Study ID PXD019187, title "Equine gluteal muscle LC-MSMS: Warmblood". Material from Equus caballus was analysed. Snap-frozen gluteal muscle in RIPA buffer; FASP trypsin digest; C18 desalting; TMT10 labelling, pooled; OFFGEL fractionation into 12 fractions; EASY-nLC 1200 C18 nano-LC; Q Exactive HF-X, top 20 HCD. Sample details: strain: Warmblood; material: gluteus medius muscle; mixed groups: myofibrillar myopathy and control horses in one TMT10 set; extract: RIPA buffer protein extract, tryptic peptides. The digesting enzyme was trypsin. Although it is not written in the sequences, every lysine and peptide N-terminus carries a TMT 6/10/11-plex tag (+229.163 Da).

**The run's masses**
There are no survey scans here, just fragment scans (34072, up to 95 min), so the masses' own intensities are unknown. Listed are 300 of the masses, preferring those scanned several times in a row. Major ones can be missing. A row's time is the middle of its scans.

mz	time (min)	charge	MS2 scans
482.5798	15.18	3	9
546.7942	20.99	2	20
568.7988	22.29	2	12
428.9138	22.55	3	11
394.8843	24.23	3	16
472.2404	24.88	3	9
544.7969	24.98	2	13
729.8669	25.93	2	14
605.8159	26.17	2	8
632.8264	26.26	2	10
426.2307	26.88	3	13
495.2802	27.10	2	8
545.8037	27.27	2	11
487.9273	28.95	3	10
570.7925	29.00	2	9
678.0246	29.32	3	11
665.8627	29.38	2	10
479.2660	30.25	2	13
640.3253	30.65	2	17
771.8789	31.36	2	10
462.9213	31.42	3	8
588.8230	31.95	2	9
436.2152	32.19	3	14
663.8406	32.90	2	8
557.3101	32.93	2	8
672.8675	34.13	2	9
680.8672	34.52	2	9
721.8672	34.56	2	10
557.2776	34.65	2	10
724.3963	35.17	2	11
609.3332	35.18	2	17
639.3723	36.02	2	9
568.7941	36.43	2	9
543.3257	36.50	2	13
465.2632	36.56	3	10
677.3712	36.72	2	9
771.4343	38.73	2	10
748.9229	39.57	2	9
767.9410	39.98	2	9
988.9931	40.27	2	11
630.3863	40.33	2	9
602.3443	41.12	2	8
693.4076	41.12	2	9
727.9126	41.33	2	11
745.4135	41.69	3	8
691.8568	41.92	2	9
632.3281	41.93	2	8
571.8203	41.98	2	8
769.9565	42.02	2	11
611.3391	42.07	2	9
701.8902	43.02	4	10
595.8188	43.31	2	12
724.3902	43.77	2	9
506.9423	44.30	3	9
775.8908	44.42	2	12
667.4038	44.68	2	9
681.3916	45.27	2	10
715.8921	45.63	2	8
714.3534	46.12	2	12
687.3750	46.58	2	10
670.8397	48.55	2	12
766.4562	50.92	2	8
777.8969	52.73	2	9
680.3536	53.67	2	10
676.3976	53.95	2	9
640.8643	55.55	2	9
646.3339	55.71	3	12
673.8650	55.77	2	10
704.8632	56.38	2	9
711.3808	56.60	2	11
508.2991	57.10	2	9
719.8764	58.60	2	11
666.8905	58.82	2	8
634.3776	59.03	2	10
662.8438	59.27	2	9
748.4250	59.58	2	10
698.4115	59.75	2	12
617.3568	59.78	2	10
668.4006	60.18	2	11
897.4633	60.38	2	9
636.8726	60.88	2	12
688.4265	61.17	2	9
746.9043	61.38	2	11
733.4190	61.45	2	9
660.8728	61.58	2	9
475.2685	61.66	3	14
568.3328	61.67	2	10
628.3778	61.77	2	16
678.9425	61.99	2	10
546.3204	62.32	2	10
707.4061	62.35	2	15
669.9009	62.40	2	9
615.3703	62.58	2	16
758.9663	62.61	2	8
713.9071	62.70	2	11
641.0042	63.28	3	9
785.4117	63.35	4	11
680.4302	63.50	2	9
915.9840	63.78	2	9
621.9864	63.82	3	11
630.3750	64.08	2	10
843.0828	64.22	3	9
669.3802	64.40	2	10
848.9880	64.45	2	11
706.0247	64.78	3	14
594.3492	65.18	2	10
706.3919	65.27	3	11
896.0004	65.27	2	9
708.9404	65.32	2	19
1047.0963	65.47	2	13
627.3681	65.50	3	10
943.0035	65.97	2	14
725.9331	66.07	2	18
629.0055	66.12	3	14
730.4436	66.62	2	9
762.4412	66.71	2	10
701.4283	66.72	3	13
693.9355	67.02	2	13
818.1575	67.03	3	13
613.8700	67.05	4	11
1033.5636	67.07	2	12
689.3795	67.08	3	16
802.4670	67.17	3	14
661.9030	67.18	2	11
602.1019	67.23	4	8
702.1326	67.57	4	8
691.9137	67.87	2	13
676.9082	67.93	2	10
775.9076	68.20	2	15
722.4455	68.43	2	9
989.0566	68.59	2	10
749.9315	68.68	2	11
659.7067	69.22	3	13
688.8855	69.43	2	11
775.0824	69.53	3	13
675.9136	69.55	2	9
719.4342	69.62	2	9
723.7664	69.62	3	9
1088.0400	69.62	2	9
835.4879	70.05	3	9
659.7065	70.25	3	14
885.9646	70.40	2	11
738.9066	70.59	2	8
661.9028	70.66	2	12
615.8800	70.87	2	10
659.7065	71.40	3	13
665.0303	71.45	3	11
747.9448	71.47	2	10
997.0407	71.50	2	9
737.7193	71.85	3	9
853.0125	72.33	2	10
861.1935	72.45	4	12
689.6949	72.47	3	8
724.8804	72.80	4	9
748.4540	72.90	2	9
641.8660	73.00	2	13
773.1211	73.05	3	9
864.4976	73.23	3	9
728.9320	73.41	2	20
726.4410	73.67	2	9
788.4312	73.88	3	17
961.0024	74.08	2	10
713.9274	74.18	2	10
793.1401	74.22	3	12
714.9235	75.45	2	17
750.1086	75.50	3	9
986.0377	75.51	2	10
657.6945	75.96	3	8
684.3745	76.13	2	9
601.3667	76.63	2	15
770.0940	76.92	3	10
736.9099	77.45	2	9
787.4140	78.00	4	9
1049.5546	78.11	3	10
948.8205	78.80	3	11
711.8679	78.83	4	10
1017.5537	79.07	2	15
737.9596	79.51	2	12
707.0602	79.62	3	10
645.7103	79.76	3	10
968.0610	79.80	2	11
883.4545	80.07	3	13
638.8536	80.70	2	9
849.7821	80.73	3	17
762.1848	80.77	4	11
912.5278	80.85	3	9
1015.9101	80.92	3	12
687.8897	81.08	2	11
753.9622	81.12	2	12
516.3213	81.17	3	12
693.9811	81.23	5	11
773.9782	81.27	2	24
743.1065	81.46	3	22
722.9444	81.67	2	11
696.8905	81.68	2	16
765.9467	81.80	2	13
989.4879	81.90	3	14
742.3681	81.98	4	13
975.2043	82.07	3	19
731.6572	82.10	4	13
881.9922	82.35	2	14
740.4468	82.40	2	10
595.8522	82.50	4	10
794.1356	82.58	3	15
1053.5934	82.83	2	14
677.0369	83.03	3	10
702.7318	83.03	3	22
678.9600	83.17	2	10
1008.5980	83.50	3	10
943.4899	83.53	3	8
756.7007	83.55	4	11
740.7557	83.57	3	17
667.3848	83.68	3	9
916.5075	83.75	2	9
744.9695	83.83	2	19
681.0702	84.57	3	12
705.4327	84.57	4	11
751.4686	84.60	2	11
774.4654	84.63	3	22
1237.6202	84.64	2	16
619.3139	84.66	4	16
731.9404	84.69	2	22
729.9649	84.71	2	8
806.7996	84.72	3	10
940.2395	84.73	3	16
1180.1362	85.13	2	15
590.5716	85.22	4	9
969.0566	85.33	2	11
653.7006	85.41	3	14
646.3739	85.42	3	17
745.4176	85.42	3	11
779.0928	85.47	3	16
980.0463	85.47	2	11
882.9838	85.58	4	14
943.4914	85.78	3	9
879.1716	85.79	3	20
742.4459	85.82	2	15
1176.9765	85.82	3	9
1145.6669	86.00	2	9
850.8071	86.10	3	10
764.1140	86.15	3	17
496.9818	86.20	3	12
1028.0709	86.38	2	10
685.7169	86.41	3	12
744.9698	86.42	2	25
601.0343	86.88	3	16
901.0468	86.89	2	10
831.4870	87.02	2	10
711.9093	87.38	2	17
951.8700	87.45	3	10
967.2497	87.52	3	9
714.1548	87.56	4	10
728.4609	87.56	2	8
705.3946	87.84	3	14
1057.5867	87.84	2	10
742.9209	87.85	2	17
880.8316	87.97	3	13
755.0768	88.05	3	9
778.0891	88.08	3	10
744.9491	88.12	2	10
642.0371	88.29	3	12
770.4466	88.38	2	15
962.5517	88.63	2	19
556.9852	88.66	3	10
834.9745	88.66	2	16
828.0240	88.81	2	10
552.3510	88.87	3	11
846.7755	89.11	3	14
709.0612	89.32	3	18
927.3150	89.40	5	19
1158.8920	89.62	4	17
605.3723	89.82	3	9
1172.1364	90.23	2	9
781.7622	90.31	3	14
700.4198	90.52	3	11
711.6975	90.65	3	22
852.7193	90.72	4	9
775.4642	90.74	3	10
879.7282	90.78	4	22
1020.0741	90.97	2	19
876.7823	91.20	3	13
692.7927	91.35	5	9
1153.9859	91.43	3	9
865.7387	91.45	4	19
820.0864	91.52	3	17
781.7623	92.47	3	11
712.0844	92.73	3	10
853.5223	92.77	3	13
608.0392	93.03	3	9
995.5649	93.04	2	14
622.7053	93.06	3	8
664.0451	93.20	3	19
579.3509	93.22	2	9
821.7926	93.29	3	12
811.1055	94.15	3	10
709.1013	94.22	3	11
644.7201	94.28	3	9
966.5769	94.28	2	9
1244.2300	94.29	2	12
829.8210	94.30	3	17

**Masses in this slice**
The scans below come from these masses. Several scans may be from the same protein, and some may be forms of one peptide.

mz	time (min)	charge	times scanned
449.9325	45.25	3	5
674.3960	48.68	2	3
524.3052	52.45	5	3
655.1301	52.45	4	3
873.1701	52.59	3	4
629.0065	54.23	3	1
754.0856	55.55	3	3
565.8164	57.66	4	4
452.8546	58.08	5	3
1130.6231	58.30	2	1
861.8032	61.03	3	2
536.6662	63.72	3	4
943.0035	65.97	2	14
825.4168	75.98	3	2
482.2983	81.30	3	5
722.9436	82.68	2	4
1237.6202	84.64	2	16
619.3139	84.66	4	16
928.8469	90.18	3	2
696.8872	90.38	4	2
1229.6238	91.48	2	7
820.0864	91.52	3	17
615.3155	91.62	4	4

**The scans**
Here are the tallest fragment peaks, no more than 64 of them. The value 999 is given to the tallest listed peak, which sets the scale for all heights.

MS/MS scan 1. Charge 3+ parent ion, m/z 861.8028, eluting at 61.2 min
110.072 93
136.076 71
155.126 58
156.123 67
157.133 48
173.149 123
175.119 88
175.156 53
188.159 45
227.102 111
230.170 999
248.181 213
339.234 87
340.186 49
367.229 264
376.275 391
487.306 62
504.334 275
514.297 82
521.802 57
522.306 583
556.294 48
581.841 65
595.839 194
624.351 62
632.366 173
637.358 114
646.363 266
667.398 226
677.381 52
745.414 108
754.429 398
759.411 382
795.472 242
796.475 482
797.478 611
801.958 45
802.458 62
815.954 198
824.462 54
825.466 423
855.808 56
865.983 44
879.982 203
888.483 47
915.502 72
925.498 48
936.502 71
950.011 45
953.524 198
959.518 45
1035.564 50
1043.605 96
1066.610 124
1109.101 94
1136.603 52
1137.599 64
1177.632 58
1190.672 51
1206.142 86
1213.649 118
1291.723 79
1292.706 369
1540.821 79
Annotated peaks: 110.072 H immonium, 136.076 Y immonium, 227.102 internal-PE, 230.170 whole tag, 339.234 a1, 340.186 internal-PEL, 367.229 b1, 376.275 y1, 487.306 y2-NH3, 504.334 y2, 514.297 b2, 522.306 b5 2+, 595.839 b6 2+, 637.358 b7-H2O 2+, 646.363 b7 2+, 667.398 y3, 677.381 internal-FGKD, 754.429 y4, 759.411 b9 2+, 815.954 b10 2+, 825.466 y5, 855.808 prec-H2O 3+, 879.982 b11 2+, 915.502 b12 2+, 936.502 y6-NH3, 950.011 b13-H2O 2+, 953.524 y6, 1035.564 y14 2+, 1043.605 b5, 1066.610 y7, 1109.101 y15 2+, 1177.632 y8-H2O, 1190.672 b6, 1291.723 b7, 1292.706 y9, 1540.821 y11
Candidates:
1. HFGKDFTPELQASYQK (99%)
Protein: Hemoglobin subunit beta (HBB, P02062) (or a close relative)

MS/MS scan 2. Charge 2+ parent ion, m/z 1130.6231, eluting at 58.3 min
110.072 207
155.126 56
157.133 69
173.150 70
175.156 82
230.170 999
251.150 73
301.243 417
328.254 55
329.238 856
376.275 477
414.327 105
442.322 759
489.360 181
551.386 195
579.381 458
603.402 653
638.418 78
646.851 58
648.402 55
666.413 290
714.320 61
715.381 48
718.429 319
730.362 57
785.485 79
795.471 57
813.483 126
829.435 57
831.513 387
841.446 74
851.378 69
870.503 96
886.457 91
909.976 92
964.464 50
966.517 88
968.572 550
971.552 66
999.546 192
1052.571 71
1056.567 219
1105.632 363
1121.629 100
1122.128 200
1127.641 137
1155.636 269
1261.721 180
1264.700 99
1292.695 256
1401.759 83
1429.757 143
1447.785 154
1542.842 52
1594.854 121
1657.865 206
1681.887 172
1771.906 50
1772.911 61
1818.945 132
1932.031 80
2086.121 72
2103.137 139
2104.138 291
Annotated peaks: 110.072 H immonium, 230.170 whole tag, 251.150 internal-LH, 301.243 a1, 329.238 b1, 376.275 y1, 414.327 a2, 442.322 b2, 489.360 y2, 551.386 a3, 579.381 b3, 603.402 y3, 638.418 a4, 646.851 b10 2+, 648.402 b4-H2O, 666.413 b4, 715.381 b11 2+, 718.429 y4, 785.485 a5, 795.471 b5-H2O, 813.483 b5, 829.435 b13 2+, 831.513 y5, 841.446 y13 2+, 870.503 b6, 886.457 b14 2+, 909.976 y14 2+, 966.517 y15 2+, 968.572 y6, 971.552 a7, 999.546 b7, 1056.567 b8, 1105.632 y7, 1121.629 prec-H2O 2+, 1122.128 prec-NH3 2+, 1127.641 a9, 1155.636 b9, 1261.721 y9, 1264.700 a10, 1292.695 b10, 1401.759 a11, 1429.757 b11, 1447.785 y11, 1542.842 b12, 1594.854 y12, 1657.865 b13, 1681.887 y13, 1771.906 b14, 1772.911 b14 iso1, 1818.945 y14, 1932.031 y15
Candidates:
1. VLHSFGEGVHHLDNLK (99%)
Protein: Hemoglobin subunit beta (HBB, P02062) (or a close relative)

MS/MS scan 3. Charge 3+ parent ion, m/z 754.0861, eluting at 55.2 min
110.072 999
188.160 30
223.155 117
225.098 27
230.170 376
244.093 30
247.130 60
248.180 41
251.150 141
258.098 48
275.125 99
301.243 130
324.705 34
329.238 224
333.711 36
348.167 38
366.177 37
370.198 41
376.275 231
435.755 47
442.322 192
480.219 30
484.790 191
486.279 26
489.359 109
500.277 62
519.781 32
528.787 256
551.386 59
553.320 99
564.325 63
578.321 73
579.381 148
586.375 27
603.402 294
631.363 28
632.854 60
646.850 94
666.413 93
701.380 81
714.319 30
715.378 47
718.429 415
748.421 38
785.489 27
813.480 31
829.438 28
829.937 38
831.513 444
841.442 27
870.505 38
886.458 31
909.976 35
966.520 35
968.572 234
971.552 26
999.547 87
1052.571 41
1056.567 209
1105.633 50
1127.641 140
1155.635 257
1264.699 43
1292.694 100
Same neutral mass as scan 2, at another charge, but 3 min earlier. The peaks in common include scan 2's y3, y4, y5, y6, y7, y13 2+, y14 2+ and y15 2+.
Annotated peaks: 110.072 H immonium, 223.155 internal-LH-CO, 225.098 internal-HS, 230.170 whole tag, 244.093 internal-GEG, 247.130 internal-HH-CO, 251.150 internal-LH, 275.125 internal-HH, 301.243 a1, 324.705 b4-H2O 2+, 329.238 b1, 333.711 b4 2+, 366.177 internal-HLD, 376.275 y1, 435.755 b6 2+, 442.322 b2, 480.219 internal-HLDN, 484.790 y6 2+, 489.359 y2, 500.277 b7 2+, 519.781 b8-H2O 2+, 528.787 b8 2+, 551.386 a3, 553.320 y7 2+, 578.321 b9 2+, 579.381 b3, 586.375 y3-NH3, 603.402 y3, 631.363 y9 2+, 646.850 b10 2+, 666.413 b4, 715.378 b11 2+, 718.429 y4, 748.421 prec-NH3 3+, 785.489 a5, 813.480 b5, 829.438 b13 2+, 829.937 b13 2+ iso1, 831.513 y5, 841.442 y13 2+, 870.505 b6, 886.458 b14 2+, 909.976 y14 2+, 966.520 y15 2+, 968.572 y6, 971.552 a7, 999.547 b7, 1056.567 b8, 1105.633 y7, 1127.641 a9, 1155.635 b9, 1264.699 a10, 1292.694 b10
Candidates:
1. VLHSFGEGVHHLDNLK (99%)
Protein: Hemoglobin subunit beta (HBB, P02062) (or a close relative)

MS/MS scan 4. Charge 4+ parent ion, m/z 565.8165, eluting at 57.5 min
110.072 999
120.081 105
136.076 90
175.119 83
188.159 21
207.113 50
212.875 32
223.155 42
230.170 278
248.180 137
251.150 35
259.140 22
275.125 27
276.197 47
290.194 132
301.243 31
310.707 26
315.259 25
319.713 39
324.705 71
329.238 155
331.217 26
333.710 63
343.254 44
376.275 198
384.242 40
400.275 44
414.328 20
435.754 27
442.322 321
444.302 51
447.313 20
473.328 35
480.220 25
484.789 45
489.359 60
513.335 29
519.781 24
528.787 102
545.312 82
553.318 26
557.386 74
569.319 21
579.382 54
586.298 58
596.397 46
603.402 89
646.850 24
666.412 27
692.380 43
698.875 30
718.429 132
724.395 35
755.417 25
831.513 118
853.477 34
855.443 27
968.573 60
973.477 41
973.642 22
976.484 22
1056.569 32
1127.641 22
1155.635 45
The same neutral mass as scan 3, at another charge, but 2 min later. Shared peaks include scan 3's y1, y2, y3, y4, y5, y6, y6 2+ and y7 2+.
Annotated peaks: 110.072 H immonium, 120.081 F immonium, 223.155 internal-LH-CO, 230.170 whole tag, 251.150 internal-LH, 275.125 internal-HH, 290.194 b3 2+, 301.243 a1, 324.705 b4-H2O 2+, 329.238 b1, 333.710 b4 2+, 376.275 y1, 414.328 a2, 435.754 b6 2+, 442.322 b2, 480.220 internal-HLDN, 484.789 y6 2+, 489.359 y2, 519.781 b8-H2O 2+, 528.787 b8 2+, 553.318 y7 2+, 569.319 b9-H2O 2+, 579.382 b3, 603.402 y3, 646.850 b10 2+, 666.412 b4, 718.429 y4, 724.395 y11 2+, 831.513 y5, 968.573 y6, 1056.569 b8, 1127.641 a9, 1155.635 b9
Candidates:
1. VLHSFGEGVHHLDNLK (99%)
Protein: Hemoglobin subunit beta (HBB, P02062) (or a close relative)
Apparently also in the isolation window: SLDFYTR/2 at m/z 565.80, with 175.119 y1, 545.312 b3, 586.298 y4, 692.380 b4, 855.443 b5

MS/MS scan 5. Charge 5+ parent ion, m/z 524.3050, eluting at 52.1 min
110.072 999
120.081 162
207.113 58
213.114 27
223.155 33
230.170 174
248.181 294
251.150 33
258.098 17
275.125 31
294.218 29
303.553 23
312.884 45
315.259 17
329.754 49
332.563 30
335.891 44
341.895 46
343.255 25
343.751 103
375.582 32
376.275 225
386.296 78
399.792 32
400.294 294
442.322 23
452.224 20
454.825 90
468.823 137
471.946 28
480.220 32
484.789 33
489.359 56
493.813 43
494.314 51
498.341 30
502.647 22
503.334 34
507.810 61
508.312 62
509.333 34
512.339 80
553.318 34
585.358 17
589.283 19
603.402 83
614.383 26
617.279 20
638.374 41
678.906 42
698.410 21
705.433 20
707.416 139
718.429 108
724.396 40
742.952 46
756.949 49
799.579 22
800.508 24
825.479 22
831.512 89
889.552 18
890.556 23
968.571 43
Against scan 4, the neutral mass is about 357.25 Da heavier. Recurring here: that scan's y2, y3, y4, y5, y6, y6 2+, y7 2+ and y11 2+. Moved by the same mass, divided by the ion's charge: that scan's b2 to 799.579 (b3 here), b3 2+ to 468.823 (b4 2+ here), b4 2+ to 512.339 (b5 2+ here), b6 2+ to 614.383 (b7 2+ here), b8 2+ to 707.416 (b9 2+ here).
Annotated peaks: 110.072 H immonium, 120.081 F immonium, 223.155 internal-LH-CO, 230.170 whole tag, 251.150 internal-LH, 275.125 internal-HH, 294.218 b1 2+, 312.884 b4 3+, 341.895 b5 3+, 343.751 b2 2+, 376.275 y1, 400.294 b3 2+, 468.823 b4 2+, 471.946 b9 3+, 480.220 internal-HLDN, 484.789 y6 2+, 489.359 y2, 503.334 b5-H2O 2+, 512.339 b5 2+, 553.318 y7 2+, 603.402 y3, 614.383 b7 2+, 678.906 b8 2+, 698.410 b9-H2O 2+, 707.416 b9 2+, 718.429 y4, 724.396 y11 2+, 756.949 b10 2+, 799.579 b3, 825.479 b11 2+, 831.512 y5, 968.571 y6
Candidates:
1. KVLHSFGEGVHHLDNLK (99%)
Protein: Hemoglobin subunit beta (HBB, P02062) (or a close relative)

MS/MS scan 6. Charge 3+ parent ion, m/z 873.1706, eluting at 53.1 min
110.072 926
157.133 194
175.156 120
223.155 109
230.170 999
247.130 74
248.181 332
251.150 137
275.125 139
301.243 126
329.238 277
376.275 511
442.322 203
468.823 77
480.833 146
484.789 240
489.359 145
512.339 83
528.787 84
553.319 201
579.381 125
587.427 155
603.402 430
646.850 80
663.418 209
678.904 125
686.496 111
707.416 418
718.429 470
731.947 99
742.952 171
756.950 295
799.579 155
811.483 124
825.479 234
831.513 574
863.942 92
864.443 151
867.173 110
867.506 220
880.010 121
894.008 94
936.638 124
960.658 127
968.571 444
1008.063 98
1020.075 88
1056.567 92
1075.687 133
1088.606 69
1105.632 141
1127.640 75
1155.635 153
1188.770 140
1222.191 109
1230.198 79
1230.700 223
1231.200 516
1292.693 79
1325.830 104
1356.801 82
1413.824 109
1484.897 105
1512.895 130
Same neutral mass as scan 5, at another charge. Recurring here: scan 5's y1, y2, y3, y4, y5, y6, y6 2+ and y7 2+.
Annotated peaks: 110.072 H immonium, 223.155 internal-LH-CO, 230.170 whole tag, 247.130 internal-HH-CO, 251.150 internal-LH, 275.125 internal-HH, 376.275 y1, 468.823 b4 2+, 484.789 y6 2+, 489.359 y2, 512.339 b5 2+, 553.319 y7 2+, 587.427 b1, 603.402 y3, 678.904 b8 2+, 686.496 b2, 707.416 b9 2+, 718.429 y4, 756.950 b10 2+, 799.579 b3, 825.479 b11 2+, 831.513 y5, 867.173 prec-H2O 3+, 867.506 prec-NH3 3+, 894.008 b12 2+, 936.638 b4, 968.571 y6, 1008.063 b14 2+, 1056.567 b15-NH3 2+, 1088.606 y7-NH3, 1105.632 y7, 1356.801 b8, 1413.824 b9, 1484.897 a10, 1512.895 b10
Candidates:
1. KVLHSFGEGVHHLDNLK (99%)
Protein: Hemoglobin subunit beta (HBB, P02062) (or a close relative)

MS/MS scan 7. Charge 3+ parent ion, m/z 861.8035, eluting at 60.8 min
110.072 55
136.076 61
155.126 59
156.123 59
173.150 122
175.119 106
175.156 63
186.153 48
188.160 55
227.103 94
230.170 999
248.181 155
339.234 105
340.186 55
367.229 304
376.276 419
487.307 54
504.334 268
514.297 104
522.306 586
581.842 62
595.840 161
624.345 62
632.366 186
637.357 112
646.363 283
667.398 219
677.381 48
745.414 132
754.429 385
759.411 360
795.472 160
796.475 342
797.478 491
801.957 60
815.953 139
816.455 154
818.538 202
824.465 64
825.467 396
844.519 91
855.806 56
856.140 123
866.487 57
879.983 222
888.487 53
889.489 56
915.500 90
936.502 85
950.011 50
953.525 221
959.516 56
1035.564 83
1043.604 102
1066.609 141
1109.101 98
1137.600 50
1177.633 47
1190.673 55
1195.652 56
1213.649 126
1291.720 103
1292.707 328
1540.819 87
Same precursor as scan 1 and at about the same time. Recurring here: scan 1's y4, y5, y6, y7, y9, y11, y14 2+ and y15 2+.
Annotated peaks: 110.072 H immonium, 136.076 Y immonium, 227.103 internal-PE, 230.170 whole tag, 339.234 a1, 340.186 internal-PEL, 367.229 b1, 376.276 y1, 487.307 y2-NH3, 504.334 y2, 514.297 b2, 522.306 b5 2+, 595.840 b6 2+, 637.357 b7-H2O 2+, 646.363 b7 2+, 667.398 y3, 677.381 internal-FGKD, 754.429 y4, 759.411 b9 2+, 815.953 b10 2+, 816.455 b10 2+ iso1, 825.467 y5, 855.806 prec-H2O 3+, 856.140 prec-NH3 3+, 879.983 b11 2+, 915.500 b12 2+, 936.502 y6-NH3, 950.011 b13-H2O 2+, 953.525 y6, 1035.564 y14 2+, 1043.604 b5, 1066.609 y7, 1109.101 y15 2+, 1177.633 y8-H2O, 1190.673 b6, 1195.652 y8, 1291.720 b7, 1292.707 y9, 1540.819 y11
Candidates:
1. HFGKDFTPELQASYQK (99%)
Protein: Hemoglobin subunit beta (HBB, P02062) (or a close relative)

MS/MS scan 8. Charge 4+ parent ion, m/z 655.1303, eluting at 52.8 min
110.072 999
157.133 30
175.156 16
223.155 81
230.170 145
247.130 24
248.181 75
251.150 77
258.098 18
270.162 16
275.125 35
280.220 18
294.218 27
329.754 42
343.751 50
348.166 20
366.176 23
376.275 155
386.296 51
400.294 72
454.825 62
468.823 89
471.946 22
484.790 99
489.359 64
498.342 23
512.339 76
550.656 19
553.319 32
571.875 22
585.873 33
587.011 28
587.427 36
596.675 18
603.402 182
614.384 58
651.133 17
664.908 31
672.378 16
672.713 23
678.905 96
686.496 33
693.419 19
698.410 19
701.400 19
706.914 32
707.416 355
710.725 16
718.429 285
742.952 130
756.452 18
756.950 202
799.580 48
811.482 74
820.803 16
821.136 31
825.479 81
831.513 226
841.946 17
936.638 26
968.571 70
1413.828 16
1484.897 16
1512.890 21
The same neutral mass as scan 6, in a different charge state and at about the same time. The peaks in common include that scan's y1, y2, y3, y4, y5, y6, y6 2+ and y7 2+.
Annotated peaks: 110.072 H immonium, 223.155 internal-LH-CO, 230.170 whole tag, 247.130 internal-HH-CO, 251.150 internal-LH, 275.125 internal-HH, 294.218 b1 2+, 343.751 b2 2+, 366.176 internal-HLD, 376.275 y1, 400.294 b3 2+, 468.823 b4 2+, 471.946 b9 3+, 484.790 y6 2+, 489.359 y2, 512.339 b5 2+, 550.656 b11 3+, 553.319 y7 2+, 585.873 b6 2+, 587.427 b1, 603.402 y3, 614.384 b7 2+, 672.378 b14 3+, 672.713 b14 3+ iso1, 678.905 b8 2+, 686.496 b2, 698.410 b9-H2O 2+, 701.400 y4-NH3, 707.416 b9 2+, 718.429 y4, 756.950 b10 2+, 799.580 b3, 825.479 b11 2+, 831.513 y5, 936.638 b4, 968.571 y6, 1413.828 b9, 1484.897 a10, 1512.890 b10
Candidates:
1. KVLHSFGEGVHHLDNLK (99%)
Protein: Hemoglobin subunit beta (HBB, P02062) (or a close relative)

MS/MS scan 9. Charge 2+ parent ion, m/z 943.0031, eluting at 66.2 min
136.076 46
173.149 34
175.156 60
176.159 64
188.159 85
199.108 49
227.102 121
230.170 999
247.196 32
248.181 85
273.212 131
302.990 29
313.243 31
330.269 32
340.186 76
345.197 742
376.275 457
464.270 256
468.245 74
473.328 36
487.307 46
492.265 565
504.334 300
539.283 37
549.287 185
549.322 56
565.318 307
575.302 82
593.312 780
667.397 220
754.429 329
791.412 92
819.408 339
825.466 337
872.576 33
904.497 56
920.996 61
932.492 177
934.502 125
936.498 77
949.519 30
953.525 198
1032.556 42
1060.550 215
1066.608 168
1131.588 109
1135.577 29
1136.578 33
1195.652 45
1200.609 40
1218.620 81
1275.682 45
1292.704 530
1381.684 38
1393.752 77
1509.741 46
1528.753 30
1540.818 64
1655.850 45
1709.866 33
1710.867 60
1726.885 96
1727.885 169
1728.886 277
Relative to scan 1, the neutral mass is about 698.39 Da lighter. The peaks in common include that scan's y2, y3, y4, y5, y6, y7, y9 and y11. Shifted by that mass: that scan's b6 to 492.265 (b2 here).
Annotated peaks: 136.076 Y immonium, 199.108 internal-TP, 227.102 internal-PE, 230.170 whole tag, 340.186 internal-PEL, 345.197 b1, 376.275 y1, 464.270 a2, 468.245 internal-PELQ, 487.307 y2-NH3, 492.265 b2, 504.334 y2, 539.283 internal-PELQA, 565.318 a3, 575.302 b3-H2O, 593.312 b3, 667.397 y3, 754.429 y4, 791.412 a5, 819.408 b5, 825.466 y5, 904.497 a6, 932.492 b6, 934.502 prec-NH3 2+, 936.498 y6-NH3, 953.525 y6, 1032.556 a7, 1060.550 b7, 1066.608 y7, 1131.588 b8, 1195.652 y8, 1200.609 b9-H2O, 1218.620 b9, 1275.682 y9-NH3, 1292.704 y9, 1381.684 b10, 1393.752 y10, 1509.741 b11, 1540.818 y11
Candidates:
1. DFTPELQASYQK (99%)
Protein: Hemoglobin subunit beta (HBB, P02062) (or a close relative)

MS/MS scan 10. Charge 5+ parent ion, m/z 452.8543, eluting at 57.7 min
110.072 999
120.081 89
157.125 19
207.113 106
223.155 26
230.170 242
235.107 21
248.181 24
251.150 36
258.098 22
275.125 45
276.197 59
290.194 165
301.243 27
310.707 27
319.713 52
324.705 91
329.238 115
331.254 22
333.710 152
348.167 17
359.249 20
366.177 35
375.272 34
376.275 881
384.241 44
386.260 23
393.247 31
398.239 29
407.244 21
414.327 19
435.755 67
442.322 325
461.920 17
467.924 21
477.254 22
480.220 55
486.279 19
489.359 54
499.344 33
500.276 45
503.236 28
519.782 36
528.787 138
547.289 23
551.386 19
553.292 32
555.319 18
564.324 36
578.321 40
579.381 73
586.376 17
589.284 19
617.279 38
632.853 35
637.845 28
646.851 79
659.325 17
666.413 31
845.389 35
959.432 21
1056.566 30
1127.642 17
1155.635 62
Same neutral mass as scan 3, in a different charge state, but 3 min later. Recurring here: that scan's b7 2+, b8, b8 2+, b9, b9 2+, b10 2+, y1 and y2.
Annotated peaks: 110.072 H immonium, 120.081 F immonium, 207.113 internal-SF-CO, 223.155 internal-LH-CO, 230.170 whole tag, 235.107 internal-SF, 251.150 internal-LH, 275.125 internal-HH, 290.194 b3 2+, 301.243 a1, 324.705 b4-H2O 2+, 329.238 b1, 333.710 b4 2+, 359.249 y1-NH3, 366.177 internal-HLD, 376.275 y1, 398.239 b5-H2O 2+, 407.244 b5 2+, 414.327 a2, 435.755 b6 2+, 442.322 b2, 477.254 b11 3+, 480.220 internal-HLDN, 489.359 y2, 500.276 b7 2+, 503.236 internal-HHLD, 519.782 b8-H2O 2+, 528.787 b8 2+, 551.386 a3, 553.292 b13 3+, 578.321 b9 2+, 579.381 b3, 586.376 y3-NH3, 637.845 b10-H2O 2+, 646.851 b10 2+, 666.413 b4, 1056.566 b8, 1127.642 a9, 1155.635 b9
Candidates:
1. VLHSFGEGVHHLDNLK (99%)
Protein: Hemoglobin subunit beta (HBB, P02062) (or a close relative)

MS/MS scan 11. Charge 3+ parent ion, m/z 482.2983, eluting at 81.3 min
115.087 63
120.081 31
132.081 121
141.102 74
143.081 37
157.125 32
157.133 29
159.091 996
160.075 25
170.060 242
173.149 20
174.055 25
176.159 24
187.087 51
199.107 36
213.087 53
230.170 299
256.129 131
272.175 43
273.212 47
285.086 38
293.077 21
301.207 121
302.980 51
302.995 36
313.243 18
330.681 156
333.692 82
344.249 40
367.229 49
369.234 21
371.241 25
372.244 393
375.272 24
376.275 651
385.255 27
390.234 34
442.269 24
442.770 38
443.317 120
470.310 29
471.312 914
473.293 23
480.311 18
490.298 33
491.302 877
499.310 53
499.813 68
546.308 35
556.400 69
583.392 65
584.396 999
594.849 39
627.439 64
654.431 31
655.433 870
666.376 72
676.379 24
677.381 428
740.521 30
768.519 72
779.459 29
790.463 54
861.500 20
Annotated peaks: 159.091 W immonium, 230.170 whole tag, 273.212 a1, 301.207 b1, 330.681 y3-NH3 2+, 344.249 a2, 372.244 b2, 376.275 y1, 443.317 a3, 471.312 b3, 473.293 y2-H2O, 491.302 y2, 556.400 a4, 584.396 b4, 627.439 a5, 655.433 b5, 677.381 y3, 740.521 a6, 768.519 b6, 790.463 y4, 861.500 y5
Candidates:
1. AAVLALWDK (99%)
Protein: Hemoglobin subunit beta (HBB, P02062) (or a close relative)

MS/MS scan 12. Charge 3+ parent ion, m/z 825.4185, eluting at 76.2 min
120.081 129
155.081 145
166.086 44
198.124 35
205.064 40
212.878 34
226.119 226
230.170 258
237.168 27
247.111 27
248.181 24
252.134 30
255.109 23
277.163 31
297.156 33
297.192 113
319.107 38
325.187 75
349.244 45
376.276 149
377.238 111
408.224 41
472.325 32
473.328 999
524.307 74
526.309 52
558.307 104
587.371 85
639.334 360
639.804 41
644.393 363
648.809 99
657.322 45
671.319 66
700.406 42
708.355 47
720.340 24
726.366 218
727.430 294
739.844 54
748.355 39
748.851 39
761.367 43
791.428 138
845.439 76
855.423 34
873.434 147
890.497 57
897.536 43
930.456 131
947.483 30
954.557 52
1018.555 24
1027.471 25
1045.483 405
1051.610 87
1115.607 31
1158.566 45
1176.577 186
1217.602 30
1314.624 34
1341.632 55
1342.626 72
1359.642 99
Annotated peaks: 120.081 F immonium, 155.081 internal-PG, 205.064 internal-M(ox)G, 226.119 internal-PGA, 230.170 whole tag, 237.168 y2 2+, 247.111 internal-VM(ox), 319.107 internal-M(ox)GN, 325.187 internal-PGAV, 349.244 a1, 376.276 y1, 377.238 b1, 473.328 y2, 524.307 b2, 526.309 y9-CH4SO 2+, 558.307 y9 2+, 587.371 y3, 639.334 b3, 644.393 y4, 708.355 b4-H2O, 726.366 b4, 727.430 y5-CH4SO, 791.428 y5, 845.439 a5, 855.423 b5-H2O, 873.434 b5, 890.497 y6, 897.536 y7-CH4SO, 930.456 b6, 954.557 y8-CH4SO, 1018.555 y8, 1027.471 b7-H2O, 1045.483 b7, 1051.610 y9-CH4SO, 1115.607 y9, 1158.566 b8, 1341.632 b10-H2O, 1342.626 b10-NH3, 1359.642 b10
Candidates:
1. FFDSFGDLSNPGAVM(ox)GNPK (99%)
Protein: Hemoglobin subunit beta (HBB, P02062) (or a close relative)

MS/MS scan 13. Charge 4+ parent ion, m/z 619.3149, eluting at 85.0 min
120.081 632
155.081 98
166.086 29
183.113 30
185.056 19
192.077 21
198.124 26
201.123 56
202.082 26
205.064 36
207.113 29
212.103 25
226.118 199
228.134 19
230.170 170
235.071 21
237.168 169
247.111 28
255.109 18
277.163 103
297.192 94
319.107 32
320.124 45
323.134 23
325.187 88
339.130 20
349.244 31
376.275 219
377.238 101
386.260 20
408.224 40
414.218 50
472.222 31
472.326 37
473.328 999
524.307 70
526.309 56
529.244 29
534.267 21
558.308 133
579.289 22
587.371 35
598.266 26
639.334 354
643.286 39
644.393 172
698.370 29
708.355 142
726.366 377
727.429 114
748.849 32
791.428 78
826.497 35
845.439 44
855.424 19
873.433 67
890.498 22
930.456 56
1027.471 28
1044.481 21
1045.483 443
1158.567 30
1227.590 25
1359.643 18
Same neutral mass as scan 12, in a different charge state, but 9 min later. Shared peaks include scan 12's y1, y2, y2 2+, y3, y4, y5, y6 and y9 2+.
Annotated peaks: 120.081 F immonium, 155.081 internal-PG, 183.113 internal-LS-H2O, 201.123 internal-LS, 202.082 internal-SN, 205.064 internal-M(ox)G, 212.103 internal-NP, 226.118 internal-PGA, 228.134 internal-GAV, 230.170 whole tag, 237.168 y2 2+, 247.111 internal-VM(ox), 319.107 internal-M(ox)GN, 320.124 internal-FGD, 325.187 internal-PGAV, 349.244 a1, 376.275 y1, 377.238 b1, 472.222 internal-PGAVM(ox), 473.328 y2, 524.307 b2, 526.309 y9-CH4SO 2+, 529.244 internal-PGAVM(ox)G, 558.308 y9 2+, 587.371 y3, 639.334 b3, 644.393 y4, 698.370 a4, 708.355 b4-H2O, 726.366 b4, 727.429 y5-CH4SO, 791.428 y5, 826.497 y6-CH4SO, 845.439 a5, 855.424 b5-H2O, 873.433 b5, 890.498 y6, 930.456 b6, 1027.471 b7-H2O, 1045.483 b7, 1158.567 b8, 1227.590 b9-H2O, 1359.643 b10
Candidates:
1. FFDSFGDLSNPGAVM(ox)GNPK (99%)
Protein: Hemoglobin subunit beta (HBB, P02062) (or a close relative)

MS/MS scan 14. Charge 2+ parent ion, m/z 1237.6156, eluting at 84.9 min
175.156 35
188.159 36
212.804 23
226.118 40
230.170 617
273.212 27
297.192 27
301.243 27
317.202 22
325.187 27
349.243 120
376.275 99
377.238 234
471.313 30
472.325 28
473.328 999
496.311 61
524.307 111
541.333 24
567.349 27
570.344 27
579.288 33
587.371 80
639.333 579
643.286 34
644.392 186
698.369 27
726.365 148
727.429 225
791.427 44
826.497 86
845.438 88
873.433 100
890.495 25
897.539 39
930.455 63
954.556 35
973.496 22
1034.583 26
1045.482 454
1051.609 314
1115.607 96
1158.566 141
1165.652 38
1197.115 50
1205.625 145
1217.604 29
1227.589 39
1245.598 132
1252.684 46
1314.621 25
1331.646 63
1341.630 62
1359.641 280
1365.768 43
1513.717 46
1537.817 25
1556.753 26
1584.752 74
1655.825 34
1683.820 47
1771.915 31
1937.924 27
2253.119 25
The same neutral mass as scan 13, in a different charge state and at about the same time. Recurring here: that scan's b8, b10, y1, y2, y3, y4, y5 and y6.
Annotated peaks: 226.118 internal-PGA, 230.170 whole tag, 325.187 internal-PGAV, 349.243 a1, 376.275 y1, 377.238 b1, 473.328 y2, 496.311 a2, 524.307 b2, 570.344 y3-NH3, 587.371 y3, 639.333 b3, 644.392 y4, 698.369 a4, 726.365 b4, 727.429 y5-CH4SO, 791.427 y5, 826.497 y6-CH4SO, 845.438 a5, 873.433 b5, 890.495 y6, 897.539 y7-CH4SO, 930.455 b6, 954.556 y8-CH4SO, 1045.482 b7, 1051.609 y9-CH4SO, 1115.607 y9, 1158.566 b8, 1165.652 y10-CH4SO, 1205.625 prec-CH4SO 2+, 1217.604 a9, 1227.589 b9-H2O, 1245.598 b9, 1252.684 y11-CH4SO, 1331.646 a10, 1341.630 b10-H2O, 1359.641 b10, 1365.768 y12-CH4SO, 1513.717 b12, 1537.817 y14-CH4SO, 1556.753 a13, 1584.752 b13, 1655.825 a14, 1683.820 b14, 1771.915 y16-CH4SO, 1937.924 b17-CH4SO
Candidates:
1. FFDSFGDLSNPGAVM(ox)GNPK (99%)
Protein: Hemoglobin subunit beta (HBB, P02062) (or a close relative)

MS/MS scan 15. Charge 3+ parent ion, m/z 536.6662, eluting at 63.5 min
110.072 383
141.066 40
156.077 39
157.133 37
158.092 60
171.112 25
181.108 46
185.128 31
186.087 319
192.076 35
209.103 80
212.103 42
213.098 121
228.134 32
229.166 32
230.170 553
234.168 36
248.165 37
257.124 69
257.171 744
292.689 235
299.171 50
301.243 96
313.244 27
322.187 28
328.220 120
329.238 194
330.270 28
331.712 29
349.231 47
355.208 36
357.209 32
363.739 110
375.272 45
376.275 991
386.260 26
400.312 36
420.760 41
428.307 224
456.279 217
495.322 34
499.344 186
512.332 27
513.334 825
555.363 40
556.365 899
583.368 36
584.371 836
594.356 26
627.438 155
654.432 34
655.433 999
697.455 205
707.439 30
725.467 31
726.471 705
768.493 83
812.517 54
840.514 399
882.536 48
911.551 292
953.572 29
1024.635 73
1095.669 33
Annotated peaks: 110.072 H immonium, 157.133 internal-AL-CO, 158.092 internal-AN-CO, 171.112 internal-VA, 181.108 internal-AH-CO, 185.128 internal-AL, 186.087 internal-AN, 209.103 internal-AH, 228.134 internal-VAG, 230.170 whole tag, 257.124 internal-ANA, 257.171 y2 2+, 292.689 y3 2+, 299.171 internal-NAL, 301.243 a1, 322.187 internal-LAH, 329.238 b1, 349.231 y4 2+, 376.275 y1, 400.312 a2, 428.307 b2, 495.322 y2-H2O, 499.344 b3, 513.334 y2, 556.365 b4, 584.371 y3, 627.438 a5, 655.433 b5, 697.455 y4, 726.471 b6, 768.493 y5, 812.517 a7, 840.514 b7, 882.536 y6, 911.551 b8, 953.572 y7, 1024.635 b9, 1095.669 b10
Candidates:
1. VVAGVANALAHK (99%)
Protein: Hemoglobin subunit beta (HBB, P02062) (or a close relative)

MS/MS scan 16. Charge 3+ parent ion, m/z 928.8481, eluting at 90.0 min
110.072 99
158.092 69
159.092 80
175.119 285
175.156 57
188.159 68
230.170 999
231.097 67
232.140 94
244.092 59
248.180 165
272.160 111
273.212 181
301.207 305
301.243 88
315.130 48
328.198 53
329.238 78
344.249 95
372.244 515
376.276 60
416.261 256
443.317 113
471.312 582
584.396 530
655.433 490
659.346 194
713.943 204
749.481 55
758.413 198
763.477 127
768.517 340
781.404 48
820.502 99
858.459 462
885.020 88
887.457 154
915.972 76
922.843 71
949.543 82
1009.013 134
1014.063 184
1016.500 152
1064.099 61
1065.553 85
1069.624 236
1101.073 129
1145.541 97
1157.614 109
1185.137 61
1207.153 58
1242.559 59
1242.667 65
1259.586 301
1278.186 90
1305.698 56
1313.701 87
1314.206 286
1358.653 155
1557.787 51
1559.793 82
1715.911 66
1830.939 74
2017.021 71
Against scan 11, the neutral mass is about 1339.65 Da heavier. The peaks in common include that scan's b1, b2, b3, b4, b5 and b6. Moved by the same mass: that scan's y1 to 1715.911 (y14 here), y2 to 1830.939 (y15 here), y3 to 2017.021 (y16 here).
Annotated peaks: 158.092 y1-NH3, 159.092 W immonium, 175.119 y1, 230.170 whole tag, 232.140 y2, 244.092 internal-NE, 273.212 a1, 301.207 b1, 315.130 internal-GGEA, 328.198 y3-NH3, 344.249 a2, 372.244 b2, 416.261 y4, 443.317 a3, 471.312 b3, 584.396 b4, 655.433 b5, 659.346 y7, 713.943 b9 2+, 758.413 y8, 763.477 b10 2+, 768.517 b6, 820.502 b11 2+, 858.459 y14 2+, 885.020 b12 2+, 887.457 y9, 915.972 y15 2+, 922.843 prec-H2O 3+, 949.543 b13 2+, 1009.013 y16 2+, 1014.063 b14 2+, 1016.500 y10, 1065.553 y17 2+, 1069.624 b8, 1101.073 y18 2+, 1145.541 y11, 1157.614 y19 2+, 1185.137 b18 2+, 1207.153 y20 2+, 1242.559 y12-NH3, 1242.667 y21 2+, 1259.586 y12, 1358.653 y13, 1715.911 y14, 1830.939 y15, 2017.021 y16
Candidates:
1. AAVLALWDKVNEEEVGGEALGR (99%)
Protein: Hemoglobin subunit beta (HBB, P02062) (or a close relative)

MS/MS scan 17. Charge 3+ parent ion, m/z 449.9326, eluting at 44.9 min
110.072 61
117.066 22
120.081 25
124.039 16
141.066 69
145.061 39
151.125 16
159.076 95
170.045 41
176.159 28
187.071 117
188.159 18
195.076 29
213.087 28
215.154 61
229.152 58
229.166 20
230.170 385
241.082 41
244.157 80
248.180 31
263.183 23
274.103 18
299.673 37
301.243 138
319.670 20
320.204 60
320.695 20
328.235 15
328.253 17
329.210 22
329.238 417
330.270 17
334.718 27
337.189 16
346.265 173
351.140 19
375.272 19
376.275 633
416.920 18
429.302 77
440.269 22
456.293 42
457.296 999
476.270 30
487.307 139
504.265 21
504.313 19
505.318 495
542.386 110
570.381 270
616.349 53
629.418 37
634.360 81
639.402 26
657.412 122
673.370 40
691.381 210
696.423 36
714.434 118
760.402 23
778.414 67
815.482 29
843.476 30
Annotated peaks: 117.066 internal-SG-CO, 145.061 internal-SG, 159.076 internal-GE-CO, 187.071 internal-GE, 230.170 whole tag, 244.157 y2-H2O 2+, 274.103 internal-SGE, 301.243 a1, 329.238 b1, 337.189 y4-H2O 2+, 376.275 y1, 429.302 a2, 440.269 b2-NH3, 457.296 b2, 487.307 y2-H2O, 505.318 y2, 542.386 a3, 570.381 b3, 616.349 y3-H2O, 629.418 a4, 634.360 y3, 639.402 b4-H2O, 657.412 b4, 673.370 y4-H2O, 691.381 y4, 696.423 b5-H2O, 714.434 b5, 760.402 y5-H2O, 778.414 y5, 815.482 a6, 843.476 b6
Candidates:
1. VQLSGEEK (99%)
Protein: Hemoglobin subunit beta (HBB, P02062) (or a close relative)

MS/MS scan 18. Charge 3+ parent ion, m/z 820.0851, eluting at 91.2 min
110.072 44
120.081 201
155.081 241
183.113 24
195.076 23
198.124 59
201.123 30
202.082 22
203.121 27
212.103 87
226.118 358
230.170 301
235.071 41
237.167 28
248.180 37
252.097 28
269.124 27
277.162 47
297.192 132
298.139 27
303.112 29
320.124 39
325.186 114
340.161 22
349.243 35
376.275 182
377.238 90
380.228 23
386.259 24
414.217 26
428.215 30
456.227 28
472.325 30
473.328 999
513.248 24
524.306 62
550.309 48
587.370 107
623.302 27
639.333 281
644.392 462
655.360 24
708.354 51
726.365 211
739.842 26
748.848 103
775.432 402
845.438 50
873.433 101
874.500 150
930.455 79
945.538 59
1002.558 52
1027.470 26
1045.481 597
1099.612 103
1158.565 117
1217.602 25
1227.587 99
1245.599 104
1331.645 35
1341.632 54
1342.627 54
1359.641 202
Against scan 14, the neutral mass is about 15.98 Da lighter. The peaks in common include scan 14's b7, b8, b9, b10, y1, y2, y3 and y4. Shifted by that mass: that scan's y5 to 775.432, y6 to 874.500, y9 to 1099.612.
Annotated peaks: 120.081 F immonium, 155.081 internal-PG, 183.113 internal-LS-H2O, 201.123 internal-LS, 202.082 internal-SN, 212.103 internal-NP, 226.118 internal-PGA, 230.170 whole tag, 237.167 y2 2+, 269.124 internal-NPG, 303.112 internal-MGN, 320.124 internal-FGD, 325.186 internal-PGAV, 340.161 internal-NPGA, 349.243 a1, 376.275 y1, 377.238 b1, 456.227 internal-PGAVM, 473.328 y2, 513.248 internal-PGAVMG, 524.306 b2, 550.309 y9 2+, 587.370 y3, 639.333 b3, 644.392 y4, 708.354 b4-H2O, 726.365 b4, 775.432 y5, 845.438 a5, 873.433 b5, 874.500 y6, 930.455 b6, 945.538 y7, 1002.558 y8, 1027.470 b7-H2O, 1045.481 b7, 1099.612 y9, 1158.565 b8, 1217.602 a9, 1227.587 b9-H2O, 1245.599 b9, 1331.645 a10, 1341.632 b10-H2O, 1342.627 b10-H2O iso1, 1359.641 b10
Candidates:
1. FFDSFGDLSNPGAVMGNPK (99%)
Protein: Hemoglobin subunit beta (HBB, P02062) (or a close relative)

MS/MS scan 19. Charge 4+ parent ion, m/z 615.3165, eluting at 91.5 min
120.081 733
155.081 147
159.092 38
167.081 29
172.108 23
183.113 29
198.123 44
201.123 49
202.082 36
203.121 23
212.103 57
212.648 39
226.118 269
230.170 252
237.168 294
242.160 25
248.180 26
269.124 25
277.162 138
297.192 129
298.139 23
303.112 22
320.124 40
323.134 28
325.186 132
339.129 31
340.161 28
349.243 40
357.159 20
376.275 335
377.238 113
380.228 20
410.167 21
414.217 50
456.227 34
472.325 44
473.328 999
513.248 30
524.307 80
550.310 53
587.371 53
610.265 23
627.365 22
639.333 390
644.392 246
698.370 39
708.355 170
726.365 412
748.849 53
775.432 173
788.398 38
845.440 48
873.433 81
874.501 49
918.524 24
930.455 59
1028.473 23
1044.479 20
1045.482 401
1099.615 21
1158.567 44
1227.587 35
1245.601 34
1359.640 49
Same neutral mass as scan 18, in a different charge state and at about the same time. Shared peaks include scan 18's y2, y2 2+, y3, y4, y5, y6, y9 and y9 2+.
Annotated peaks: 120.081 F immonium, 155.081 internal-PG, 183.113 internal-LS-H2O, 201.123 internal-LS, 202.082 internal-SN, 212.103 internal-NP, 226.118 internal-PGA, 230.170 whole tag, 237.168 y2 2+, 269.124 internal-NPG, 303.112 internal-MGN, 320.124 internal-FGD, 325.186 internal-PGAV, 340.161 internal-NPGA, 349.243 a1, 376.275 y1, 377.238 b1, 456.227 internal-PGAVM, 473.328 y2, 513.248 internal-PGAVMG, 524.307 b2, 550.310 y9 2+, 587.371 y3, 627.365 y4-NH3, 639.333 b3, 644.392 y4, 698.370 a4, 708.355 b4-H2O, 726.365 b4, 775.432 y5, 845.440 a5, 873.433 b5, 874.501 y6, 930.455 b6, 1045.482 b7, 1099.615 y9, 1158.567 b8, 1227.587 b9-H2O, 1245.601 b9, 1359.640 b10
Candidates:
1. FFDSFGDLSNPGAVMGNPK (99%)
Protein: Hemoglobin subunit beta (HBB, P02062) (or a close relative)

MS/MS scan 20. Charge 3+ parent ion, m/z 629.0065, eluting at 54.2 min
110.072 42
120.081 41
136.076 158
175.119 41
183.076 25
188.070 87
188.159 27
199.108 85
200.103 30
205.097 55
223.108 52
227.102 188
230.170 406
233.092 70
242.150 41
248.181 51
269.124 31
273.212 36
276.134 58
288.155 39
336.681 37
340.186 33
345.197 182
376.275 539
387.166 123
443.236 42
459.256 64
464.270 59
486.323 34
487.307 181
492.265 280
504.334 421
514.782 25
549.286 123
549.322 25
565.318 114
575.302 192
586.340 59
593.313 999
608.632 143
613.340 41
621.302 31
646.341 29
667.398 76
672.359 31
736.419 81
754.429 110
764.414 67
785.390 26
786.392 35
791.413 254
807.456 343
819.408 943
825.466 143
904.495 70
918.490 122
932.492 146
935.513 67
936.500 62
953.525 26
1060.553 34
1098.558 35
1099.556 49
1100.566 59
The same neutral mass as scan 9, in a different charge state, but 12 min earlier. The peaks in common include scan 9's b6, b7, y1, y2, y3, y4, y5 and y6.
Annotated peaks: 120.081 F immonium, 136.076 Y immonium, 199.108 internal-TP, 200.103 internal-QA, 227.102 internal-PE, 230.170 whole tag, 242.150 internal-LQ, 340.186 internal-PEL, 345.197 b1, 376.275 y1, 464.270 a2, 486.323 y2-H2O, 487.307 y2-NH3, 492.265 b2, 504.334 y2, 565.318 a3, 575.302 b3-H2O, 593.313 b3, 667.398 y3, 672.359 b4-H2O, 736.419 y4-H2O, 754.429 y4, 791.413 a5, 807.456 y5-H2O, 819.408 b5, 825.466 y5, 904.495 a6, 932.492 b6, 935.513 y6-H2O, 936.500 y6-NH3, 953.525 y6, 1060.553 b7
Candidates:
1. DFTPELQASYQK (99%)
Protein: Hemoglobin subunit beta (HBB, P02062) (or a close relative)

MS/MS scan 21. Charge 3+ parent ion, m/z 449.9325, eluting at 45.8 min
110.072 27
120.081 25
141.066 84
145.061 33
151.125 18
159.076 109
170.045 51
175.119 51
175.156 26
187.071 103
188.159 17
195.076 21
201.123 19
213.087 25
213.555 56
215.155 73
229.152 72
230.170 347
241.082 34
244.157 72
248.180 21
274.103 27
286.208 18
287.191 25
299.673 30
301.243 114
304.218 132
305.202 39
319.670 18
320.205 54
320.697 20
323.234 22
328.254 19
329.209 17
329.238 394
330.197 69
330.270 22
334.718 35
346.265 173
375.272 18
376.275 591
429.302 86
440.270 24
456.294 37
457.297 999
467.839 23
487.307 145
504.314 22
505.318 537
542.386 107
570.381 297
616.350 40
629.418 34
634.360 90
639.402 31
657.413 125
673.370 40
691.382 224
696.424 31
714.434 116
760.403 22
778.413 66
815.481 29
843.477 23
The same precursor as scan 17. Shared peaks include scan 17's b4, b5, b6, y1, y2, y3, y4 and y5.
Annotated peaks: 145.061 internal-SG, 159.076 internal-GE-CO, 187.071 internal-GE, 201.123 internal-LS, 230.170 whole tag, 244.157 y2-H2O 2+, 274.103 internal-SGE, 301.243 a1, 329.238 b1, 376.275 y1, 429.302 a2, 440.270 b2-NH3, 457.297 b2, 487.307 y2-H2O, 505.318 y2, 542.386 a3, 570.381 b3, 616.350 y3-H2O, 629.418 a4, 634.360 y3, 639.402 b4-H2O, 657.413 b4, 673.370 y4-H2O, 691.382 y4, 696.424 b5-H2O, 714.434 b5, 760.403 y5-H2O, 778.413 y5, 815.481 a6, 843.477 b6
Candidates:
1. VQLSGEEK (99%)
Protein: Hemoglobin subunit beta (HBB, P02062) (or a close relative)

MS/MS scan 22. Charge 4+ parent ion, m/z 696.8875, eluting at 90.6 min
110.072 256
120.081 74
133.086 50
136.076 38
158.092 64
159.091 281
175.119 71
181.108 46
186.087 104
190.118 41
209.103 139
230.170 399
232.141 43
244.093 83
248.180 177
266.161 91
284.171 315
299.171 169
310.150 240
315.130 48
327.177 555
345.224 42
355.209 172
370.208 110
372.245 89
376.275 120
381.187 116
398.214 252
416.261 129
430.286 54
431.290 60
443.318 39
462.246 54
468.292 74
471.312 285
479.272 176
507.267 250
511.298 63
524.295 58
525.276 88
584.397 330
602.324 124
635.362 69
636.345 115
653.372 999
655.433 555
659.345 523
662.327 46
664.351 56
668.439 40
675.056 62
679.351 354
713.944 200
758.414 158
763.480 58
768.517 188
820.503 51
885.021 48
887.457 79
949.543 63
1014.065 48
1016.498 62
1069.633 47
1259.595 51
Same neutral mass as scan 16, at another charge. Recurring here: scan 16's y1, y2, y4, y7, y8, y9, y10 and y12.
Annotated peaks: 158.092 y1-NH3, 159.091 W immonium, 175.119 y1, 230.170 whole tag, 232.141 y2, 244.093 internal-GGE, 315.130 internal-GGEA, 345.224 y3, 372.245 b2, 416.261 y4, 443.318 a3, 471.312 b3, 584.397 b4, 602.324 y6, 655.433 b5, 659.345 y7, 713.944 b9 2+, 758.414 y8, 763.480 b10 2+, 768.517 b6, 820.503 b11 2+, 885.021 b12 2+, 887.457 y9, 949.543 b13 2+, 1014.065 b14 2+, 1016.498 y10, 1069.633 b8, 1259.595 y12
Candidates:
1. AAVLALWDKVNEEEVGGEALGR (99%)
Protein: Hemoglobin subunit beta (HBB, P02062) (or a close relative)

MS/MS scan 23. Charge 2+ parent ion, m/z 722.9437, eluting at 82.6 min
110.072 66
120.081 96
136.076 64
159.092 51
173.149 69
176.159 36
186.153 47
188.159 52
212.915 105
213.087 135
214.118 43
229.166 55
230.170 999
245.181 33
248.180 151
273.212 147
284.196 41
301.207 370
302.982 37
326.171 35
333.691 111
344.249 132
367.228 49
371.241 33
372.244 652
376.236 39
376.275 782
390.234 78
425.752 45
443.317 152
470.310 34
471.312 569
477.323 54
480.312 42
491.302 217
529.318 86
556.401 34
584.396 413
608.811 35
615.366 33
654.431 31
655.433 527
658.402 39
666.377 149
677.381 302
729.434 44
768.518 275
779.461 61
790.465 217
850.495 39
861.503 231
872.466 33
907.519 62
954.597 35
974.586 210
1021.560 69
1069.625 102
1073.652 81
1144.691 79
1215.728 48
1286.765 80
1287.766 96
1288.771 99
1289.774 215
The same neutral mass as scan 11, in a different charge state. Shared peaks include scan 11's b4, b5, b6, y1, y2, y3, y4 and y5.
Annotated peaks: 159.092 W immonium, 230.170 whole tag, 273.212 a1, 284.196 internal-AVL, 301.207 b1, 344.249 a2, 372.244 b2, 376.275 y1, 443.317 a3, 471.312 b3, 491.302 y2, 556.401 a4, 584.396 b4, 655.433 b5, 677.381 y3, 768.518 b6, 790.465 y4, 861.503 y5, 954.597 b7, 974.586 y6, 1069.625 b8, 1073.652 y7, 1144.691 y8
Candidates:
1. AAVLALWDK (99%)
Protein: Hemoglobin subunit beta (HBB, P02062) (or a close relative)

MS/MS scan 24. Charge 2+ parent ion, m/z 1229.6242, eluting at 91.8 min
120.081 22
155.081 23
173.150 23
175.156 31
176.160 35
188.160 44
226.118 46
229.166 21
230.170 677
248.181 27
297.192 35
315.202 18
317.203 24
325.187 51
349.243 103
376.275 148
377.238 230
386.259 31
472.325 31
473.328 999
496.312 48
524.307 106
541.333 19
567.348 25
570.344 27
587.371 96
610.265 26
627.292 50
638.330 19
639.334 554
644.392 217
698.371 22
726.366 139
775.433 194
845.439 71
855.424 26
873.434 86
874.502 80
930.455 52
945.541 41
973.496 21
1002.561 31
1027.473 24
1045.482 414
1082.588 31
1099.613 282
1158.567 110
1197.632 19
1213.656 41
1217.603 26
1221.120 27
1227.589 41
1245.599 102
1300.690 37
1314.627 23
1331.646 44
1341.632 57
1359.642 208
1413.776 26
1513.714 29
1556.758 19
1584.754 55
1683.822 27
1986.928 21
Same neutral mass as scan 18, at another charge. Recurring here: scan 18's y2, y3, y4, y5, y6, y7, y8 and y9.
Annotated peaks: 120.081 F immonium, 155.081 internal-PG, 226.118 internal-PGA, 230.170 whole tag, 325.187 internal-PGAV, 349.243 a1, 376.275 y1, 377.238 b1, 473.328 y2, 496.312 a2, 524.307 b2, 570.344 y3-NH3, 587.371 y3, 639.334 b3, 644.392 y4, 698.371 a4, 726.366 b4, 775.433 y5, 845.439 a5, 855.424 b5-H2O, 873.434 b5, 874.502 y6, 930.455 b6, 945.541 y7, 1002.561 y8, 1027.473 b7-H2O, 1045.482 b7, 1082.588 y9-NH3, 1099.613 y9, 1158.567 b8, 1213.656 y10, 1217.603 a9, 1221.120 prec-NH3 2+, 1227.589 b9-H2O, 1245.599 b9, 1300.690 y11, 1331.646 a10, 1341.632 b10-H2O, 1359.642 b10, 1413.776 y12, 1513.714 b12, 1556.758 a13, 1584.754 b13, 1683.822 b14
Candidates:
1. FFDSFGDLSNPGAVMGNPK (99%)
Protein: Hemoglobin subunit beta (HBB, P02062) (or a close relative)

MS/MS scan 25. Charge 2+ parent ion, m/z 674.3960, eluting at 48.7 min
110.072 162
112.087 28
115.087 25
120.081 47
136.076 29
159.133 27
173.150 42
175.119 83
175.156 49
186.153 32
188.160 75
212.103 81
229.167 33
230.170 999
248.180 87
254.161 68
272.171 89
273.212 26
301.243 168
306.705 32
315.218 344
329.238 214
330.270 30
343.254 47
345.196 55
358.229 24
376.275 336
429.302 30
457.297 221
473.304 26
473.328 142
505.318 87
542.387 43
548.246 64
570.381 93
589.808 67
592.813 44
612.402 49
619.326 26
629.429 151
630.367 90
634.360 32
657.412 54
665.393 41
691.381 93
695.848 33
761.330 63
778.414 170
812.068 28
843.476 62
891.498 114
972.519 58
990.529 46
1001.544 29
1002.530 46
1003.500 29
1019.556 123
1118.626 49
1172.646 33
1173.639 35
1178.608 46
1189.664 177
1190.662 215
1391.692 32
Same neutral mass as scan 17, in a different charge state, but 4 min later. Recurring here: scan 17's b3, b4, b6, y1, y2, y3, y4 and y5.
Annotated peaks: 230.170 whole tag, 301.243 a1, 329.238 b1, 376.275 y1, 429.302 a2, 457.297 b2, 505.318 y2, 542.387 a3, 570.381 b3, 634.360 y3, 657.412 b4, 665.393 prec-H2O 2+, 691.381 y4, 778.414 y5, 843.476 b6, 891.498 y6, 972.519 b7, 1001.544 y7-H2O, 1002.530 y7-NH3, 1019.556 y7
Candidates:
1. VQLSGEEK (99%)
Protein: Hemoglobin subunit beta (HBB, P02062) (or a close relative)

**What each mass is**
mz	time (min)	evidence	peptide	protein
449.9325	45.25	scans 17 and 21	VQLSGEEK	HBB (or a close relative)
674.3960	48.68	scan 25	VQLSGEEK	HBB (or a close relative)
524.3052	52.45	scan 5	KVLHSFGEGVHHLDNLK	HBB (or a close relative)
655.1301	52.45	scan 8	KVLHSFGEGVHHLDNLK	HBB (or a close relative)
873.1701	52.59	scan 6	KVLHSFGEGVHHLDNLK	HBB (or a close relative)
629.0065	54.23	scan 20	DFTPELQASYQK	HBB (or a close relative)
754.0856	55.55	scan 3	VLHSFGEGVHHLDNLK	HBB (or a close relative)
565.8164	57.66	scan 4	VLHSFGEGVHHLDNLK	HBB (or a close relative)
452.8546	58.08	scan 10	VLHSFGEGVHHLDNLK	HBB (or a close relative)
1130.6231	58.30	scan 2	VLHSFGEGVHHLDNLK	HBB (or a close relative)
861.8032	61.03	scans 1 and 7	HFGKDFTPELQASYQK	HBB (or a close relative)
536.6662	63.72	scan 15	VVAGVANALAHK	HBB (or a close relative)
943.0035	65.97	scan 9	DFTPELQASYQK	HBB (or a close relative)
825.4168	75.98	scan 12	FFDSFGDLSNPGAVM(ox)GNPK	HBB (or a close relative)
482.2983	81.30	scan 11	AAVLALWDK	HBB (or a close relative)
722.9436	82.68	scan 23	AAVLALWDK	HBB (or a close relative)
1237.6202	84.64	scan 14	FFDSFGDLSNPGAVM(ox)GNPK	HBB (or a close relative)
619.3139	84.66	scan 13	FFDSFGDLSNPGAVM(ox)GNPK	HBB (or a close relative)
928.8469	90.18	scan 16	AAVLALWDKVNEEEVGGEALGR	HBB (or a close relative)
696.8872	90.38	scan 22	AAVLALWDKVNEEEVGGEALGR	HBB (or a close relative)
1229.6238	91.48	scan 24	FFDSFGDLSNPGAVMGNPK	HBB (or a close relative)
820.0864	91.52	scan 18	FFDSFGDLSNPGAVMGNPK	HBB (or a close relative)
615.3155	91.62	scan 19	FFDSFGDLSNPGAVMGNPK	HBB (or a close relative)

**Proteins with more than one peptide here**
- Scans 1, 2, 3, 4, 5, 6, 7, 8, 9, 10, 11, 12, 13, 14, 15, 16, 17, 18, 19, 20, 21, 22, 23, 24 and 25: 9 peptides of Hemoglobin subunit beta (HBB, P02062). These scans cover residues 1-30, 41-59, 66-82 and 117-144 of its 146 residues.